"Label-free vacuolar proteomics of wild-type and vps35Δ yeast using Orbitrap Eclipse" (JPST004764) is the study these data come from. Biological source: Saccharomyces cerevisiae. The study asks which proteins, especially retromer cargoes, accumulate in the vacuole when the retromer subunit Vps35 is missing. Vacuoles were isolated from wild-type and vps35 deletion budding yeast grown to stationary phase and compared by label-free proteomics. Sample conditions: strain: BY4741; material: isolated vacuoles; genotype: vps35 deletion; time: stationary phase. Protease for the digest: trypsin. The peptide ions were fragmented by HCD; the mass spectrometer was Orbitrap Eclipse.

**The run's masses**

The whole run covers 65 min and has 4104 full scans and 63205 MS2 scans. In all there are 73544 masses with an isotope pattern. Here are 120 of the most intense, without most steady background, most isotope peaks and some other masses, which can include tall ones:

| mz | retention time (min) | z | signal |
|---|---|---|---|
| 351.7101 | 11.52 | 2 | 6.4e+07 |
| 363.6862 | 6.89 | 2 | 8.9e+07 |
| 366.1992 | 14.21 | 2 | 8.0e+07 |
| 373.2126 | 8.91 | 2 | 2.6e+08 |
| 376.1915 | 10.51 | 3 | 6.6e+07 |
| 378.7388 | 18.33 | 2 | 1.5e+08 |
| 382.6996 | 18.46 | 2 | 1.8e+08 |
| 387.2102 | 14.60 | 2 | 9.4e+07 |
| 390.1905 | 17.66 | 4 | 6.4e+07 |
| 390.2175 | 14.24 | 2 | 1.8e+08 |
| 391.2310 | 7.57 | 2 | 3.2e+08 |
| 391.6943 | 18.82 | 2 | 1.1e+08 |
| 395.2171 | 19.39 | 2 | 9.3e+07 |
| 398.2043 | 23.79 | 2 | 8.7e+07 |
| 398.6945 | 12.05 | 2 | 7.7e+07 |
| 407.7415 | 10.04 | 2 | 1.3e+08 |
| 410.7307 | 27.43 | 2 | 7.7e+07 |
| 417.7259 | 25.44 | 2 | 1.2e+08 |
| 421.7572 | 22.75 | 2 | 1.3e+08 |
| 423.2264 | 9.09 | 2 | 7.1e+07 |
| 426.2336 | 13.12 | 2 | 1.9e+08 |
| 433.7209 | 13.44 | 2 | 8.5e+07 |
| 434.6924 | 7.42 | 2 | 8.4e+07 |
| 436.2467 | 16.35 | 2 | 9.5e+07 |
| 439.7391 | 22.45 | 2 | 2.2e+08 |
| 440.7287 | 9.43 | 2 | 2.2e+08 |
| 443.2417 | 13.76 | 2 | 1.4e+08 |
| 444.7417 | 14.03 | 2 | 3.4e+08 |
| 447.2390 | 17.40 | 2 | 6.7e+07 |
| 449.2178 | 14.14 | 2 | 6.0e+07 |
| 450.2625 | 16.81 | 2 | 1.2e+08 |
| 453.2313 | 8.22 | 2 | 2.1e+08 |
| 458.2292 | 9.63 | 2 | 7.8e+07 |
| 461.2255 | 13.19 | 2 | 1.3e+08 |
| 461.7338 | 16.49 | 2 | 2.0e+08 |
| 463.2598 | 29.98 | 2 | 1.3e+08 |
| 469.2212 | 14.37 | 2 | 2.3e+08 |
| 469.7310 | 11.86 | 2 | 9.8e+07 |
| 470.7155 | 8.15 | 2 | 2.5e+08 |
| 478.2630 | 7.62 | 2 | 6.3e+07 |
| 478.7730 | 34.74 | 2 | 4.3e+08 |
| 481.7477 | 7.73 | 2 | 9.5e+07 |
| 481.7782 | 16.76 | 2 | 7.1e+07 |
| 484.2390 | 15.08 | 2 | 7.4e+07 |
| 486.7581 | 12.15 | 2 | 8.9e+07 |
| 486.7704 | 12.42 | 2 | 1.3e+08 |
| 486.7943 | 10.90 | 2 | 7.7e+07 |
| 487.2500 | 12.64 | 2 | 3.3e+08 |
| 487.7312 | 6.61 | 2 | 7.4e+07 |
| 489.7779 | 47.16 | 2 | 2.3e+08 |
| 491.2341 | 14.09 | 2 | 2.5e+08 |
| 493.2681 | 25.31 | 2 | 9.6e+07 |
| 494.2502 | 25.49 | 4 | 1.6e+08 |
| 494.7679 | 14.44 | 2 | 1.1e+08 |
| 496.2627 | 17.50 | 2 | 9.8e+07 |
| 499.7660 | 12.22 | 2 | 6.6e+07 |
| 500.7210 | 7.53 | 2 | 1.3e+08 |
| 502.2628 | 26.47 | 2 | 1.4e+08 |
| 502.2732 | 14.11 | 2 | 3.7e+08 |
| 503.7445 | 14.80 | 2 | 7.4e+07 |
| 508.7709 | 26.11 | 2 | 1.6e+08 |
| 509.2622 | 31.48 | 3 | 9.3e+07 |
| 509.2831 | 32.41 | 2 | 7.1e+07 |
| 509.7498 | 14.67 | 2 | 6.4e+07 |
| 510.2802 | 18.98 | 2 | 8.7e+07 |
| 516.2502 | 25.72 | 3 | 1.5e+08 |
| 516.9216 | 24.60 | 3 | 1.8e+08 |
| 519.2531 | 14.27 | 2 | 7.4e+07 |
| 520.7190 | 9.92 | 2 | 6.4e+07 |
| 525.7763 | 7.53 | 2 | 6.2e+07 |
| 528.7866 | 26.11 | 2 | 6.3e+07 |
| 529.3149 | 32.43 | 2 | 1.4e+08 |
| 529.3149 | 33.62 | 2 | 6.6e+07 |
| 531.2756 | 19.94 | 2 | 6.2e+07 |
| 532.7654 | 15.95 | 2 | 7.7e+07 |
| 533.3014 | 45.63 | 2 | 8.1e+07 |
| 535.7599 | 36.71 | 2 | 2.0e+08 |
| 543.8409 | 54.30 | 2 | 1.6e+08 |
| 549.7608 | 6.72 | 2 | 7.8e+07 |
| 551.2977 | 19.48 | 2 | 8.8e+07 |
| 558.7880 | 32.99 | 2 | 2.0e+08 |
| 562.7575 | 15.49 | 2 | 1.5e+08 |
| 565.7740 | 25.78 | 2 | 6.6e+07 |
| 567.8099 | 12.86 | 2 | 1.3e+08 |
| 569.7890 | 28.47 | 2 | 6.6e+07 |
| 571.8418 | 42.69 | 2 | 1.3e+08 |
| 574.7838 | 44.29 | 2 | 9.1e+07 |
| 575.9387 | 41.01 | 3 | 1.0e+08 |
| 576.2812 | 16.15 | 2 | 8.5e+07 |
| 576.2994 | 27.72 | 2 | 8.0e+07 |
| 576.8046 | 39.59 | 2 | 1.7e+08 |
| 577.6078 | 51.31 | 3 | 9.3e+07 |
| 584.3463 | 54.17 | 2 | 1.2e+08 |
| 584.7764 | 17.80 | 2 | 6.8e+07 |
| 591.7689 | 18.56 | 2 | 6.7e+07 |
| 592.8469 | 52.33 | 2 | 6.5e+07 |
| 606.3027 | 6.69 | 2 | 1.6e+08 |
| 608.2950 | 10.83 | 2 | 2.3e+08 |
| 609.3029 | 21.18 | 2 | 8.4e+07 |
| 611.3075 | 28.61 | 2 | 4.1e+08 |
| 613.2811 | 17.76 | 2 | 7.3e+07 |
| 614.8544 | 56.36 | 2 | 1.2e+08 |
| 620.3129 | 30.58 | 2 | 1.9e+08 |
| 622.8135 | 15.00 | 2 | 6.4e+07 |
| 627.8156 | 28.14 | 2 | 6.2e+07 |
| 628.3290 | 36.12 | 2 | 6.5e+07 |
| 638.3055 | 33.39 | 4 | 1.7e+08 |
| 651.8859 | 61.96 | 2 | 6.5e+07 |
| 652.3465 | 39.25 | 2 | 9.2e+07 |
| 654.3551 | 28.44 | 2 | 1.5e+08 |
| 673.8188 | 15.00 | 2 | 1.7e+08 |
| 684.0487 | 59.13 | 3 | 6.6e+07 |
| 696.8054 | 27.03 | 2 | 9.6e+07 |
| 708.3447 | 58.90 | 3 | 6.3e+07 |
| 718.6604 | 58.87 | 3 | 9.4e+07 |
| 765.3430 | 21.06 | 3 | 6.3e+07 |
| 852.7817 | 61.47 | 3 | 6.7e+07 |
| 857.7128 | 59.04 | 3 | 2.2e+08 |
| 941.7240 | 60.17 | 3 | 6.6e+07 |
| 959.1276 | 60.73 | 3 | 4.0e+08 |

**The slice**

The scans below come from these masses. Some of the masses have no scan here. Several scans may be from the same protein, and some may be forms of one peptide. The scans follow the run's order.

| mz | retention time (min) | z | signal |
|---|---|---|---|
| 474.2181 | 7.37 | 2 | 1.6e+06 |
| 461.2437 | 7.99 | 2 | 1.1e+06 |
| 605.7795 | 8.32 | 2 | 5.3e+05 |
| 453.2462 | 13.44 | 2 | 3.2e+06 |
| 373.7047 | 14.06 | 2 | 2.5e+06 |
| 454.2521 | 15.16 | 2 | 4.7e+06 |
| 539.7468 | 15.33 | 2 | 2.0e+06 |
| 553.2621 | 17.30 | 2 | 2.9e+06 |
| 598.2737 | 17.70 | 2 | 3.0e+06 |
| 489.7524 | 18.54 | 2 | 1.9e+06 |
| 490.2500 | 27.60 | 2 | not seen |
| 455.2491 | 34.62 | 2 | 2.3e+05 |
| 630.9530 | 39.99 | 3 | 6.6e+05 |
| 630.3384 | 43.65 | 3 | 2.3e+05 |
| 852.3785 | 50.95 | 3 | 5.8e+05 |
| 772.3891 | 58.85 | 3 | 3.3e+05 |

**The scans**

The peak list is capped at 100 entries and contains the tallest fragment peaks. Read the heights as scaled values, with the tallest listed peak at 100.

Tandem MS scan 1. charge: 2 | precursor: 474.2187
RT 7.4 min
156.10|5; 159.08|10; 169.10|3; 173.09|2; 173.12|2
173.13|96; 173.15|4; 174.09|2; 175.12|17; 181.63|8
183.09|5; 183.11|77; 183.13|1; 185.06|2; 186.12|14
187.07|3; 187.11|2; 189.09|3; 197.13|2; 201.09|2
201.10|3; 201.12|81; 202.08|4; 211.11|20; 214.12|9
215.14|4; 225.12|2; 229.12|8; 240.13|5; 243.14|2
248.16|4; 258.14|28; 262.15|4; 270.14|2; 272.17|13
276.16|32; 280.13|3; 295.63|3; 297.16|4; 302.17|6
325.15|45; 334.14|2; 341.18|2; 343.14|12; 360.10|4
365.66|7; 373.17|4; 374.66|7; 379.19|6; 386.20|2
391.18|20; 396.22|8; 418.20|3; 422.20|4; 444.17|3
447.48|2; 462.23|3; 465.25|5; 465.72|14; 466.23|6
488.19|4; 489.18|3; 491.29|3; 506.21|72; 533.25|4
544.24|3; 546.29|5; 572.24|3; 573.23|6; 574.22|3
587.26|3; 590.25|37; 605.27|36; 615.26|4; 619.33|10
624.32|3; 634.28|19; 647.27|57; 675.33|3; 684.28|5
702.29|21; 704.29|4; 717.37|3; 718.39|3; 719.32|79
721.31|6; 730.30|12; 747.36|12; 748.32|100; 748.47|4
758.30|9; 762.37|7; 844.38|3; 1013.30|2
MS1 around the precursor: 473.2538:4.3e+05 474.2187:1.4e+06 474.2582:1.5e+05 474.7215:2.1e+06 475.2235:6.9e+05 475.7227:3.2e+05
Assigned peaks: a2 201.12 | b2-H2O 211.11 | b2 229.12 | y2-H2O 258.14 | y2 276.16 | b3-H2O 325.15 | internal DDE 360.10 | y3-H2O 373.17 | y3 391.18 | internal NVDD 444.17 | y4-H2O 488.19 | y4-NH3 489.18 | y4 506.21 | y5-H2O 587.26 | y5 605.27 | y6-NH3 702.29 | y6 719.32
Likeliest peptide: EVNVDDEK 99%

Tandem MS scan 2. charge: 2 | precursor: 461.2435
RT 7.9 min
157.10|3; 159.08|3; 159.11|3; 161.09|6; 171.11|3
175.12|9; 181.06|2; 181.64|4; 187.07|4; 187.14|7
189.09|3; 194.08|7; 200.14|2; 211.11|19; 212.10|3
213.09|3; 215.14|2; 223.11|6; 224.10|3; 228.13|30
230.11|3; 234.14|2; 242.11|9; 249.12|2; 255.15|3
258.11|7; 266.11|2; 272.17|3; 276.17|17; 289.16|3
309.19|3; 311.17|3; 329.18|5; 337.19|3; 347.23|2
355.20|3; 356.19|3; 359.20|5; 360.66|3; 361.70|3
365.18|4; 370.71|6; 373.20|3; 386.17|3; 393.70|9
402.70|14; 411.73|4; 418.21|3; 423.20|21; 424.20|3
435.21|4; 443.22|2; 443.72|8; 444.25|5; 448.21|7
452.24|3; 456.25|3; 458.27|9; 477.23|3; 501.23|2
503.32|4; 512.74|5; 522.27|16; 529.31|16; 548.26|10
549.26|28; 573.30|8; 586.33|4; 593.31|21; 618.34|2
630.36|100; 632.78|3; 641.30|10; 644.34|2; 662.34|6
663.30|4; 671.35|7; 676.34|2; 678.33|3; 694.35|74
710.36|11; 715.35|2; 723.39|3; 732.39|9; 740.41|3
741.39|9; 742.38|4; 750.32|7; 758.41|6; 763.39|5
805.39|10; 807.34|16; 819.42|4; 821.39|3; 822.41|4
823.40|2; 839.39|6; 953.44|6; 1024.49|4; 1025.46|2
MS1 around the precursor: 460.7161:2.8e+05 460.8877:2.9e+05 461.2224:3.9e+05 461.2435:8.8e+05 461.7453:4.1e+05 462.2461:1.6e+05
Assigned peaks: y1 175.12 | a2 200.14 | b2-NH3 211.11 | b2 228.13 | b3-H2O 311.17 | b3 329.18 | y3-CH4SO 359.20 | y7-H2O++ 402.70 | y3 423.20 | y4-CH4SO 458.27 | y4 522.27 | y5-CH4SO 529.31 | y5 593.31 | y6-CH4SO 630.36 | y6-H2O 676.34 | y6 694.35 | y7-CH4SO 758.41 | y7-NH3 805.39 | y7 822.41
Likeliest peptide: VQTAVTM[Oxidation]R 99%
Looks chimeric with: GTTITGDTR (2+, m/z 461.23): b2 159.08 | y2 276.17 | y4 448.21 | y5 549.26 | y6 662.34 | y7 763.39

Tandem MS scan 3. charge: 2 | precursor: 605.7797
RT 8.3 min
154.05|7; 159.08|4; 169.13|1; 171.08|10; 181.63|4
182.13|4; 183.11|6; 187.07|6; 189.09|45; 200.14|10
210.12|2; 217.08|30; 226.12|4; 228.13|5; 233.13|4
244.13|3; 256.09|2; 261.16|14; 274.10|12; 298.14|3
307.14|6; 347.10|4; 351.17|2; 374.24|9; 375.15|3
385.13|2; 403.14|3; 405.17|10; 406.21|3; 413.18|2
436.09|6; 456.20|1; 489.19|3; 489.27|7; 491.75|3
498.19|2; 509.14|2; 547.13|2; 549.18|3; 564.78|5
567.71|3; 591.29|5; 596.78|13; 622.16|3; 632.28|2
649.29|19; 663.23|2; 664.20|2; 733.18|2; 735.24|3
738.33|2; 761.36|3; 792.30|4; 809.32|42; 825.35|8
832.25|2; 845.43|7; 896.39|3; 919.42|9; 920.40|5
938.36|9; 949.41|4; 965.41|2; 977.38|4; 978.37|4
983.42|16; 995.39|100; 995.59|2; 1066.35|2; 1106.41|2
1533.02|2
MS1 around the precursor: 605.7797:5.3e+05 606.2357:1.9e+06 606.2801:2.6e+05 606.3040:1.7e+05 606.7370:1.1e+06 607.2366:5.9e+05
Assigned peaks: a2 200.14 | b2-H2O 210.12 | b2 228.13 | b3-NH3 298.14 | y2 307.14 | y3 406.21 | y7++ 413.18 | y5 591.29 | parent-H2O++ 596.78 | y6 738.33 | y7-CH4SO 761.36 | y7 825.35 | y8 896.39 | y9-CH4SO 919.42 | y9-H2O 965.41 | y9 983.42
Likeliest peptide: QVSASM[Oxidation]GQVC[Carbamidomethyl]K 90%
Looks chimeric with: SEGEC[Carbamidomethyl]C[Carbamidomethyl]DLNK (2+, m/z 606.24): b2 217.08 | y2 261.16 | b3 274.10 | y3 374.24 | b4 403.14 | y4 489.27 | y5 649.29 | y6 809.32 | y7 938.36 | y8 995.39

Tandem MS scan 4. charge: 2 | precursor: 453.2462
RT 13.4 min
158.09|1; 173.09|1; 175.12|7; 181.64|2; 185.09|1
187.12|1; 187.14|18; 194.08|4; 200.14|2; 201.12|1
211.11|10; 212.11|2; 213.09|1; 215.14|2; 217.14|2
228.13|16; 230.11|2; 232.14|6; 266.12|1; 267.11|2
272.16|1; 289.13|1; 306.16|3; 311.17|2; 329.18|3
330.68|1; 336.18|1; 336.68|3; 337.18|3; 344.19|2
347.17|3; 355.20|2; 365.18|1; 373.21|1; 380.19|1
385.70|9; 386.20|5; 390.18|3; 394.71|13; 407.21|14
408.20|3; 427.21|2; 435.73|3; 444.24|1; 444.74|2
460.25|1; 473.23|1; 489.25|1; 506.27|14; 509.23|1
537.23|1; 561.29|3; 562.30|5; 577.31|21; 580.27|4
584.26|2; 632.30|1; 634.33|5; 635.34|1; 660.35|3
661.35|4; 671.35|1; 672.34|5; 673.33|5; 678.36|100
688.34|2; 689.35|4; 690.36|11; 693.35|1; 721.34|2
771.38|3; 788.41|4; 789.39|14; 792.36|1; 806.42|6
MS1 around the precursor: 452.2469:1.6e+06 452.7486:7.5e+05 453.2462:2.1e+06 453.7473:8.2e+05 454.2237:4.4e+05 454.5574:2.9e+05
Compared with scan 2, the neutral mass is about 15.99 Da lighter. Recurring here: that scan's b2, b3 and y1. Moved by the same mass: that scan's y3 to 407.21, y4 to 506.27, y5 to 577.31, y6 to 678.36, y7 to 806.42.
Assigned peaks: y1-NH3 158.09 | internal TA 173.09 | y1 175.12 | a2 200.14 | internal VT 201.12 | b2-NH3 211.11 | b2 228.13 | internal QT 230.11 | internal TAV 272.16 | y2-NH3 289.13 | y2 306.16 | b3-H2O 311.17 | b3 329.18 | y6-H2O++ 330.68 | internal TAVT 373.21 | y3-NH3 390.18 | y7-H2O++ 394.71 | y3 407.21 | parent-H2O++ 444.24 | parent-NH3++ 444.74 | y4-NH3 489.25 | y4 506.27 | y5 577.31 | y6-H2O 660.35 | y6 678.36 | y7-H2O 788.41 | y7-NH3 789.39 | y7 806.42
Likeliest peptide: VQTAVTMR 99%

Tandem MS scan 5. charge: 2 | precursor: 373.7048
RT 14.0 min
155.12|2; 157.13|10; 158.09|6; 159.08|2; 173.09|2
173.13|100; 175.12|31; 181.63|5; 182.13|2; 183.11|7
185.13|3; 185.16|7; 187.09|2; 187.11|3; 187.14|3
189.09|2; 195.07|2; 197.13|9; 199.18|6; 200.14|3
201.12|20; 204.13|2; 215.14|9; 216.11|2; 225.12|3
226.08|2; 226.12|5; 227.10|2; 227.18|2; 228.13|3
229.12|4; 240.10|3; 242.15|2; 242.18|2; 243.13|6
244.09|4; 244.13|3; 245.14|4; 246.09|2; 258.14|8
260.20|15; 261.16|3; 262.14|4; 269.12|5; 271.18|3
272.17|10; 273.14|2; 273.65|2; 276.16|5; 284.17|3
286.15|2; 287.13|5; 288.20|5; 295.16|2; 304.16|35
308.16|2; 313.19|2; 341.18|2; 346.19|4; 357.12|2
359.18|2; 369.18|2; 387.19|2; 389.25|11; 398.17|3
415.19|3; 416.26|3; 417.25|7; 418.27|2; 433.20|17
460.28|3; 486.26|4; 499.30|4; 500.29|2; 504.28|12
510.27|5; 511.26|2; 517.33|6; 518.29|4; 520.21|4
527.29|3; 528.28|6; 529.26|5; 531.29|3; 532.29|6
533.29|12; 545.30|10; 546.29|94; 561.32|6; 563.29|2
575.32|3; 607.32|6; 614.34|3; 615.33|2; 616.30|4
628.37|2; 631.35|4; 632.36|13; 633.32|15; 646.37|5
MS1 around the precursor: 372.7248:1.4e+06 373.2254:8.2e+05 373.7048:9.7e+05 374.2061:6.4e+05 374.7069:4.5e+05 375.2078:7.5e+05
Assigned peaks: none
Likeliest peptide: unidentified

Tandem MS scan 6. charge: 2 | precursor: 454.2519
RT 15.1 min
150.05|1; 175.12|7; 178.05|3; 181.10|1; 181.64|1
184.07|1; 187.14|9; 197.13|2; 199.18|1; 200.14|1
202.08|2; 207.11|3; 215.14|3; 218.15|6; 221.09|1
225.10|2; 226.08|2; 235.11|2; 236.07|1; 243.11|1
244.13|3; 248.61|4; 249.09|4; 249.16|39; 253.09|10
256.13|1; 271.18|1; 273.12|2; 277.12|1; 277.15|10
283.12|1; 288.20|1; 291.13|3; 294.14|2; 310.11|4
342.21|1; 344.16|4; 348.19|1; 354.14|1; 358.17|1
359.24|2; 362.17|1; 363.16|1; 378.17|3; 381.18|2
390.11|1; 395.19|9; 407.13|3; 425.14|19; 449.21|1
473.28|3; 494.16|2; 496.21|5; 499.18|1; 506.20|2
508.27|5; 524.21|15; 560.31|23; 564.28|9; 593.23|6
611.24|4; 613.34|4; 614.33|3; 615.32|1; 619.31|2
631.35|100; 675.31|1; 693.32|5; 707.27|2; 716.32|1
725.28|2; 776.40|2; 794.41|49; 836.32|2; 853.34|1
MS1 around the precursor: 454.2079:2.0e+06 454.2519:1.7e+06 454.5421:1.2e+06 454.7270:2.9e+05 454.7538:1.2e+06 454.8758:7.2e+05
Assigned peaks: y1 175.12 | internal SN-H2O 184.07 | internal SN 202.08 | internal YA-CO 207.11 | internal YA 235.11 | a2 249.16 | y2-NH3 271.18 | internal ASN 273.12 | b2 277.15 | y2 288.20 | y3-NH3 342.21 | internal ASNA 344.16 | b3 348.19 | y3 359.24 | y4 473.28 | y5 560.31 | y6-H2O 613.34 | y6-NH3 614.33 | y6 631.35 | y7-H2O 776.40 | y7 794.41
Likeliest peptide: IYASNAIR 99%

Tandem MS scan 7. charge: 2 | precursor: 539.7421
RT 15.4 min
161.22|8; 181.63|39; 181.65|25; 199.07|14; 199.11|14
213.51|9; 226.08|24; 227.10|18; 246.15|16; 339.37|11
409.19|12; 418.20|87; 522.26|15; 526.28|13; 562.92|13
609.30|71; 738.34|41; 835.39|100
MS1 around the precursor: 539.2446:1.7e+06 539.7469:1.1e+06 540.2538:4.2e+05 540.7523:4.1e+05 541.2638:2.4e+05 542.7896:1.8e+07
Assigned peaks: internal PE-CO 199.11 | b2-H2O 226.08 | internal PE 227.10 | y2 246.15 | y7-H2O++ 409.19 | y7++ 418.20 | y5 609.30 | y6 738.34 | y7 835.39
Likeliest peptide: ENPESFEAR 99%

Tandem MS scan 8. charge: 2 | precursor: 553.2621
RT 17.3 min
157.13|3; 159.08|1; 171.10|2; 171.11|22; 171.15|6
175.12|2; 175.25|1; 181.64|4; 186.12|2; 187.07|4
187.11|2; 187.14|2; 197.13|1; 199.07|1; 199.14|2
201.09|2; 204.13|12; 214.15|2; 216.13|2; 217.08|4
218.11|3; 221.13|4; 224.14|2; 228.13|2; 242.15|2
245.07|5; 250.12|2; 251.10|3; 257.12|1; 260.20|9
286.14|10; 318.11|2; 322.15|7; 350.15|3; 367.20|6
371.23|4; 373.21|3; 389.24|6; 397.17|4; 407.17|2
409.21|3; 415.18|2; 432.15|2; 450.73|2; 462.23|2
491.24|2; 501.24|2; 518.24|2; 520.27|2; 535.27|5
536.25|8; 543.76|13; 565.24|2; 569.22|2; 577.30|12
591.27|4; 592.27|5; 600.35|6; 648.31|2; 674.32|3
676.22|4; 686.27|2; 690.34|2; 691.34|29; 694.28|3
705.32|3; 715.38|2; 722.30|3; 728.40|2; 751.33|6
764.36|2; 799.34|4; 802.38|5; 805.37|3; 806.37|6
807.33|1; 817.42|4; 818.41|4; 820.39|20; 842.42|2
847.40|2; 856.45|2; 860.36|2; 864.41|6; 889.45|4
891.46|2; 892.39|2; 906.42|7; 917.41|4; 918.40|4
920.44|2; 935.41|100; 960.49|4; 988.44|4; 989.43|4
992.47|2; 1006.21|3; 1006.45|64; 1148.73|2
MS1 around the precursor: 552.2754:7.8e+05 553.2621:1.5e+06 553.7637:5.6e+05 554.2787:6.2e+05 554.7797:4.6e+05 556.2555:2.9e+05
Assigned peaks: internal AD-CO 159.08 | b2 171.11 | internal AD 187.07 | internal DE-CO 217.08 | internal DE 245.07 | y2 260.20 | b3 286.14 | internal GME 318.11 | y3-H2O 371.23 | y3 389.24 | b4-H2O 397.17 | b4 415.18 | internal ENGM 432.15 | y4 520.27 | b6-NH3 569.22 | y5 577.30 | y6-NH3 674.32 | y6 691.34 | y7-H2O 802.38 | y7 820.39 | y8-H2O 917.41 | y8 935.41 | y9-H2O 988.44 | y9-NH3 989.43 | y9 1006.45
Likeliest peptide: VADENGMELK 99%

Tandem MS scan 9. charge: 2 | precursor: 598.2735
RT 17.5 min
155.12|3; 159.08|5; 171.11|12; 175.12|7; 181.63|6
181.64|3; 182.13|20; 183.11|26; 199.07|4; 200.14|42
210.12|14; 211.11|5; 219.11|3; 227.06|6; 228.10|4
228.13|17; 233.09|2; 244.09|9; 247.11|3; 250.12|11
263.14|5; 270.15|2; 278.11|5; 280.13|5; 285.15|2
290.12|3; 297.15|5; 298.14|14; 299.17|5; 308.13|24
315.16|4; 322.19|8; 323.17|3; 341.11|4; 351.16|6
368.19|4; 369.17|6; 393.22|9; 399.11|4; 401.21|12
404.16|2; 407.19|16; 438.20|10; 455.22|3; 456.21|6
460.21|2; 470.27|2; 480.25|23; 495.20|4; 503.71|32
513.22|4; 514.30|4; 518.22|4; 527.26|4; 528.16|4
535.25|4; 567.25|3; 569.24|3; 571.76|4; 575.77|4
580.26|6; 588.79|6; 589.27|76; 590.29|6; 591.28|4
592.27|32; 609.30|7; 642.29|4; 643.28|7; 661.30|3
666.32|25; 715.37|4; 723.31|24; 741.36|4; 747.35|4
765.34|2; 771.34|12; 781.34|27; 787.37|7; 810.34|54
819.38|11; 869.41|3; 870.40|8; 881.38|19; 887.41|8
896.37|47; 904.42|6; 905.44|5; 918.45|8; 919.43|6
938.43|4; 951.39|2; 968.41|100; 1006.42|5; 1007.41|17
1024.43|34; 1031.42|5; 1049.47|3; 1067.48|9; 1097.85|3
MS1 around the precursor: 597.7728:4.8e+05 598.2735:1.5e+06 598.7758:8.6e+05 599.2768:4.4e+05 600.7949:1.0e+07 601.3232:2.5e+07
Assigned peaks: none
Likeliest peptide: no peptide assigned

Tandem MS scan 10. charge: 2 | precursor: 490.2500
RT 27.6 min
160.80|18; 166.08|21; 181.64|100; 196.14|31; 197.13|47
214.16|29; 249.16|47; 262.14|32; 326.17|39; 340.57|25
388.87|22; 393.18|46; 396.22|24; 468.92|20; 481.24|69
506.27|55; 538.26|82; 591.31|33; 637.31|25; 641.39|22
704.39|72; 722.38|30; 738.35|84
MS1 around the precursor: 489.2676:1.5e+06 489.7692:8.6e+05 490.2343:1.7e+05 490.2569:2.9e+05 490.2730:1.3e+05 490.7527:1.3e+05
Assigned peaks: a2 214.16 | y2 262.14 | b3-NH3 326.17 | y3 393.18 | parent-H2O++ 481.24 | y4 506.27 | y5 637.31 | y6 738.35
Likeliest peptide: QITMIMDK 99%

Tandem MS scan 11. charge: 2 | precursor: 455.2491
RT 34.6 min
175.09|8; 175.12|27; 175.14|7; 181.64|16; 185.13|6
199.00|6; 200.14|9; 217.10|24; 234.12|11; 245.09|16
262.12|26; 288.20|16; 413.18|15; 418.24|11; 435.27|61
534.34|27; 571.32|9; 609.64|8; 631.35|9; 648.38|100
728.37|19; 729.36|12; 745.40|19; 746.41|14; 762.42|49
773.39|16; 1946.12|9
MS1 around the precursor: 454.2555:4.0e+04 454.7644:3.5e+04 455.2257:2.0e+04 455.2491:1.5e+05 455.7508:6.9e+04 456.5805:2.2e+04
Assigned peaks: y1 175.12 | a2 234.12 | b2-NH3 245.09 | b2 262.12 | y2 288.20 | y3-NH3 418.24 | y3 435.27 | y4 534.34 | y5 648.38 | y6-NH3 745.40 | y6 762.42
Likeliest peptide: FNNVFLR 99%

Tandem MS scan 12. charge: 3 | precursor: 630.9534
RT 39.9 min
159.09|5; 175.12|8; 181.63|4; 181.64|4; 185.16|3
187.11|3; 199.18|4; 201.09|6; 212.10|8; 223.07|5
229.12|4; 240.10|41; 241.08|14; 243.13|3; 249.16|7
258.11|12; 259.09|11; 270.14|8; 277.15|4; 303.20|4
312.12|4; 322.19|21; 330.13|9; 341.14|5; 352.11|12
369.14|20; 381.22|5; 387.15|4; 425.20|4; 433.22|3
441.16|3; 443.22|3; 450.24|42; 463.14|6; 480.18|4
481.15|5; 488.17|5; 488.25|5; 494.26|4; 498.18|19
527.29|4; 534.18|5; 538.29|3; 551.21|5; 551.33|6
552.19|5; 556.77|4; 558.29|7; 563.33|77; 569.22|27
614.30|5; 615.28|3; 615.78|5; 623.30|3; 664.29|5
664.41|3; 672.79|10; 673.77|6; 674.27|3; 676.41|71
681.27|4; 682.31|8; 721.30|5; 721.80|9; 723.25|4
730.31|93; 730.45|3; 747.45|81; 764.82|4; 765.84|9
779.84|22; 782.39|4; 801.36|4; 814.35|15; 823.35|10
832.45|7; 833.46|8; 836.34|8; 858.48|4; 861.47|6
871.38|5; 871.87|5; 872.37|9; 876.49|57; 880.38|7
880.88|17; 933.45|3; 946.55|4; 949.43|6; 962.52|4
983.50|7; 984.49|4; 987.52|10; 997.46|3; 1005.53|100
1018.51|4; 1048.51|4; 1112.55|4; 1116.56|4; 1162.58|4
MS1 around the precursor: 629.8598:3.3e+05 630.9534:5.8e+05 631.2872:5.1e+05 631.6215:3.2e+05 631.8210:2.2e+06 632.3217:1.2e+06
Assigned peaks: none
Likeliest peptide: no reliable match
Several fragments fit a peptide of similar m/z: EQEEALLQFR (2+, m/z 631.82): y1 175.12 | b2 258.11 | y2 322.19 | b3 387.15 | y3 450.24 | y4 563.33 | y5 676.41 | y6 747.45 | y7 876.49 | y8 1005.53

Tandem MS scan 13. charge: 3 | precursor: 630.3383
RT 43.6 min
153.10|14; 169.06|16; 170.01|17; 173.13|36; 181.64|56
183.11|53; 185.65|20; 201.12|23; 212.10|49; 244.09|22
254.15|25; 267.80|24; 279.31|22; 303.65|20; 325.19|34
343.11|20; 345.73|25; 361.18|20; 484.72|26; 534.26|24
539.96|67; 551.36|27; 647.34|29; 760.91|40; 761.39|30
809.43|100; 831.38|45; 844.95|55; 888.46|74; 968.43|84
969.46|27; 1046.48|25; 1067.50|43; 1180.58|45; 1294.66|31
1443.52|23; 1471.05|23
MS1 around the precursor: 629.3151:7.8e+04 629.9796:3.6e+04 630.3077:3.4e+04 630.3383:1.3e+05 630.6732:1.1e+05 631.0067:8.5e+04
Assigned peaks: a2 173.13 | b2-H2O 183.11 | b2 201.12 | internal PN 212.10 | b3-H2O 254.15 | internal PNI 325.19 | y9++ 484.72 | y10++ 534.26 | y15+++ 539.96 | y12++ 647.34 | y14++ 760.91 | y15++ 809.43 | y8 831.38 | y16++ 844.95 | y17++ 888.46 | y9 968.43 | y10 1067.50 | y11 1180.58
Likeliest peptide: ISAPNIILVHGEANPMGR 99%

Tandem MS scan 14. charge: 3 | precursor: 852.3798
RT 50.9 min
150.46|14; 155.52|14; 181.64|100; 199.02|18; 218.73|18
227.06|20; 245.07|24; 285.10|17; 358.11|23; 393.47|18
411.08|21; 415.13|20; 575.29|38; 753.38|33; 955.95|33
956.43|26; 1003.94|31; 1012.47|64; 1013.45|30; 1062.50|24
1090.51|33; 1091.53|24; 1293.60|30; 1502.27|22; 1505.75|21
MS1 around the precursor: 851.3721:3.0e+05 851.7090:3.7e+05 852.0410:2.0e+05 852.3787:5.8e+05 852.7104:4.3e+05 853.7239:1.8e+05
Assigned peaks: b2-H2O 227.06 | b2 245.07 | b3-H2O 358.11 | b4-H2O 415.13 | y13++ 753.38 | y18-NH3++ 1003.94 | y18++ 1012.47 | y20++ 1090.51 | y11 1293.60 | y13 1505.75
Likeliest peptide: EDMGVNSDAMLVDNDKVDELMSK 60%

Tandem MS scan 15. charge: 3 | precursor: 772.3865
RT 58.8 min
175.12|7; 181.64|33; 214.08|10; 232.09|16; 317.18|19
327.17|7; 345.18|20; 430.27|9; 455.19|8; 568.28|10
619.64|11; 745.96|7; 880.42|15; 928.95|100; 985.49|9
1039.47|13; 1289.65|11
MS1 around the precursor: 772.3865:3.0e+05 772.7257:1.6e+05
Assigned peaks: b3-H2O 214.08 | b3 232.09 | a4 317.18 | b4-H2O 327.17 | b4 345.18 | internal PPEM 455.19 | y10-NH3++ 568.28 | y15++ 880.42 | y16++ 928.95 | y17++ 985.49 | y9 1039.47
Likeliest peptide: SSGLLPPEMIHLNENVSMAFK as its M+1 isotope 90%

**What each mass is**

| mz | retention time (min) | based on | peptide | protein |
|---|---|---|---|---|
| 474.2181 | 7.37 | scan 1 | EVNVDDEK | DID2 |
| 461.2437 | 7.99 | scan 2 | VQTAVTM[Oxidation]R | DID2 |
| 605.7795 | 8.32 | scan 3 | QVSASM[Oxidation]GQVC[Carbamidomethyl]K | DID2 |
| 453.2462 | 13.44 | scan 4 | VQTAVTMR | DID2 |
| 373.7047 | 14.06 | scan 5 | unlabelled | - |
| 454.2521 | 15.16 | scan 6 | IYASNAIR | DID2 |
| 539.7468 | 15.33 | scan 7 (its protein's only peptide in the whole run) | ENPESFEAR | FRT2 (rests on one peptide) |
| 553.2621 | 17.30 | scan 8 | VADENGMELK | DID2 |
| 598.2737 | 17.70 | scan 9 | unlabelled | - |
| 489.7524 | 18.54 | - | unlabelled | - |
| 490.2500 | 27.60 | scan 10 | QITMIMDK | DID2 |
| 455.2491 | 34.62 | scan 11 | FNNVFLR | AIM17 |
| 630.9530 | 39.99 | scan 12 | unlabelled | - |
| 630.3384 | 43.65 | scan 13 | ISAPNIILVHGEANPMGR | YSH1 |
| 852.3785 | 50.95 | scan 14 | EDMGVNSDAMLVDNDKVDELMSK (uncertain) | DID2, if the peptide is right |
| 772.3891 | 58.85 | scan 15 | SSGLLPPEMIHLNENVSMAFK as its M+1 isotope | PDC2 |

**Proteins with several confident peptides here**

- Scans 1, 2, 3, 4, 6, 8 and 10: 6 peptides of Vacuolar protein-sorting-associated protein 46 (DID2, P69771). These scans cover residues 54-61, 83-101, 114-121, 160-169 and 184-191 of its 204 residues. Scan 14 may belong here too.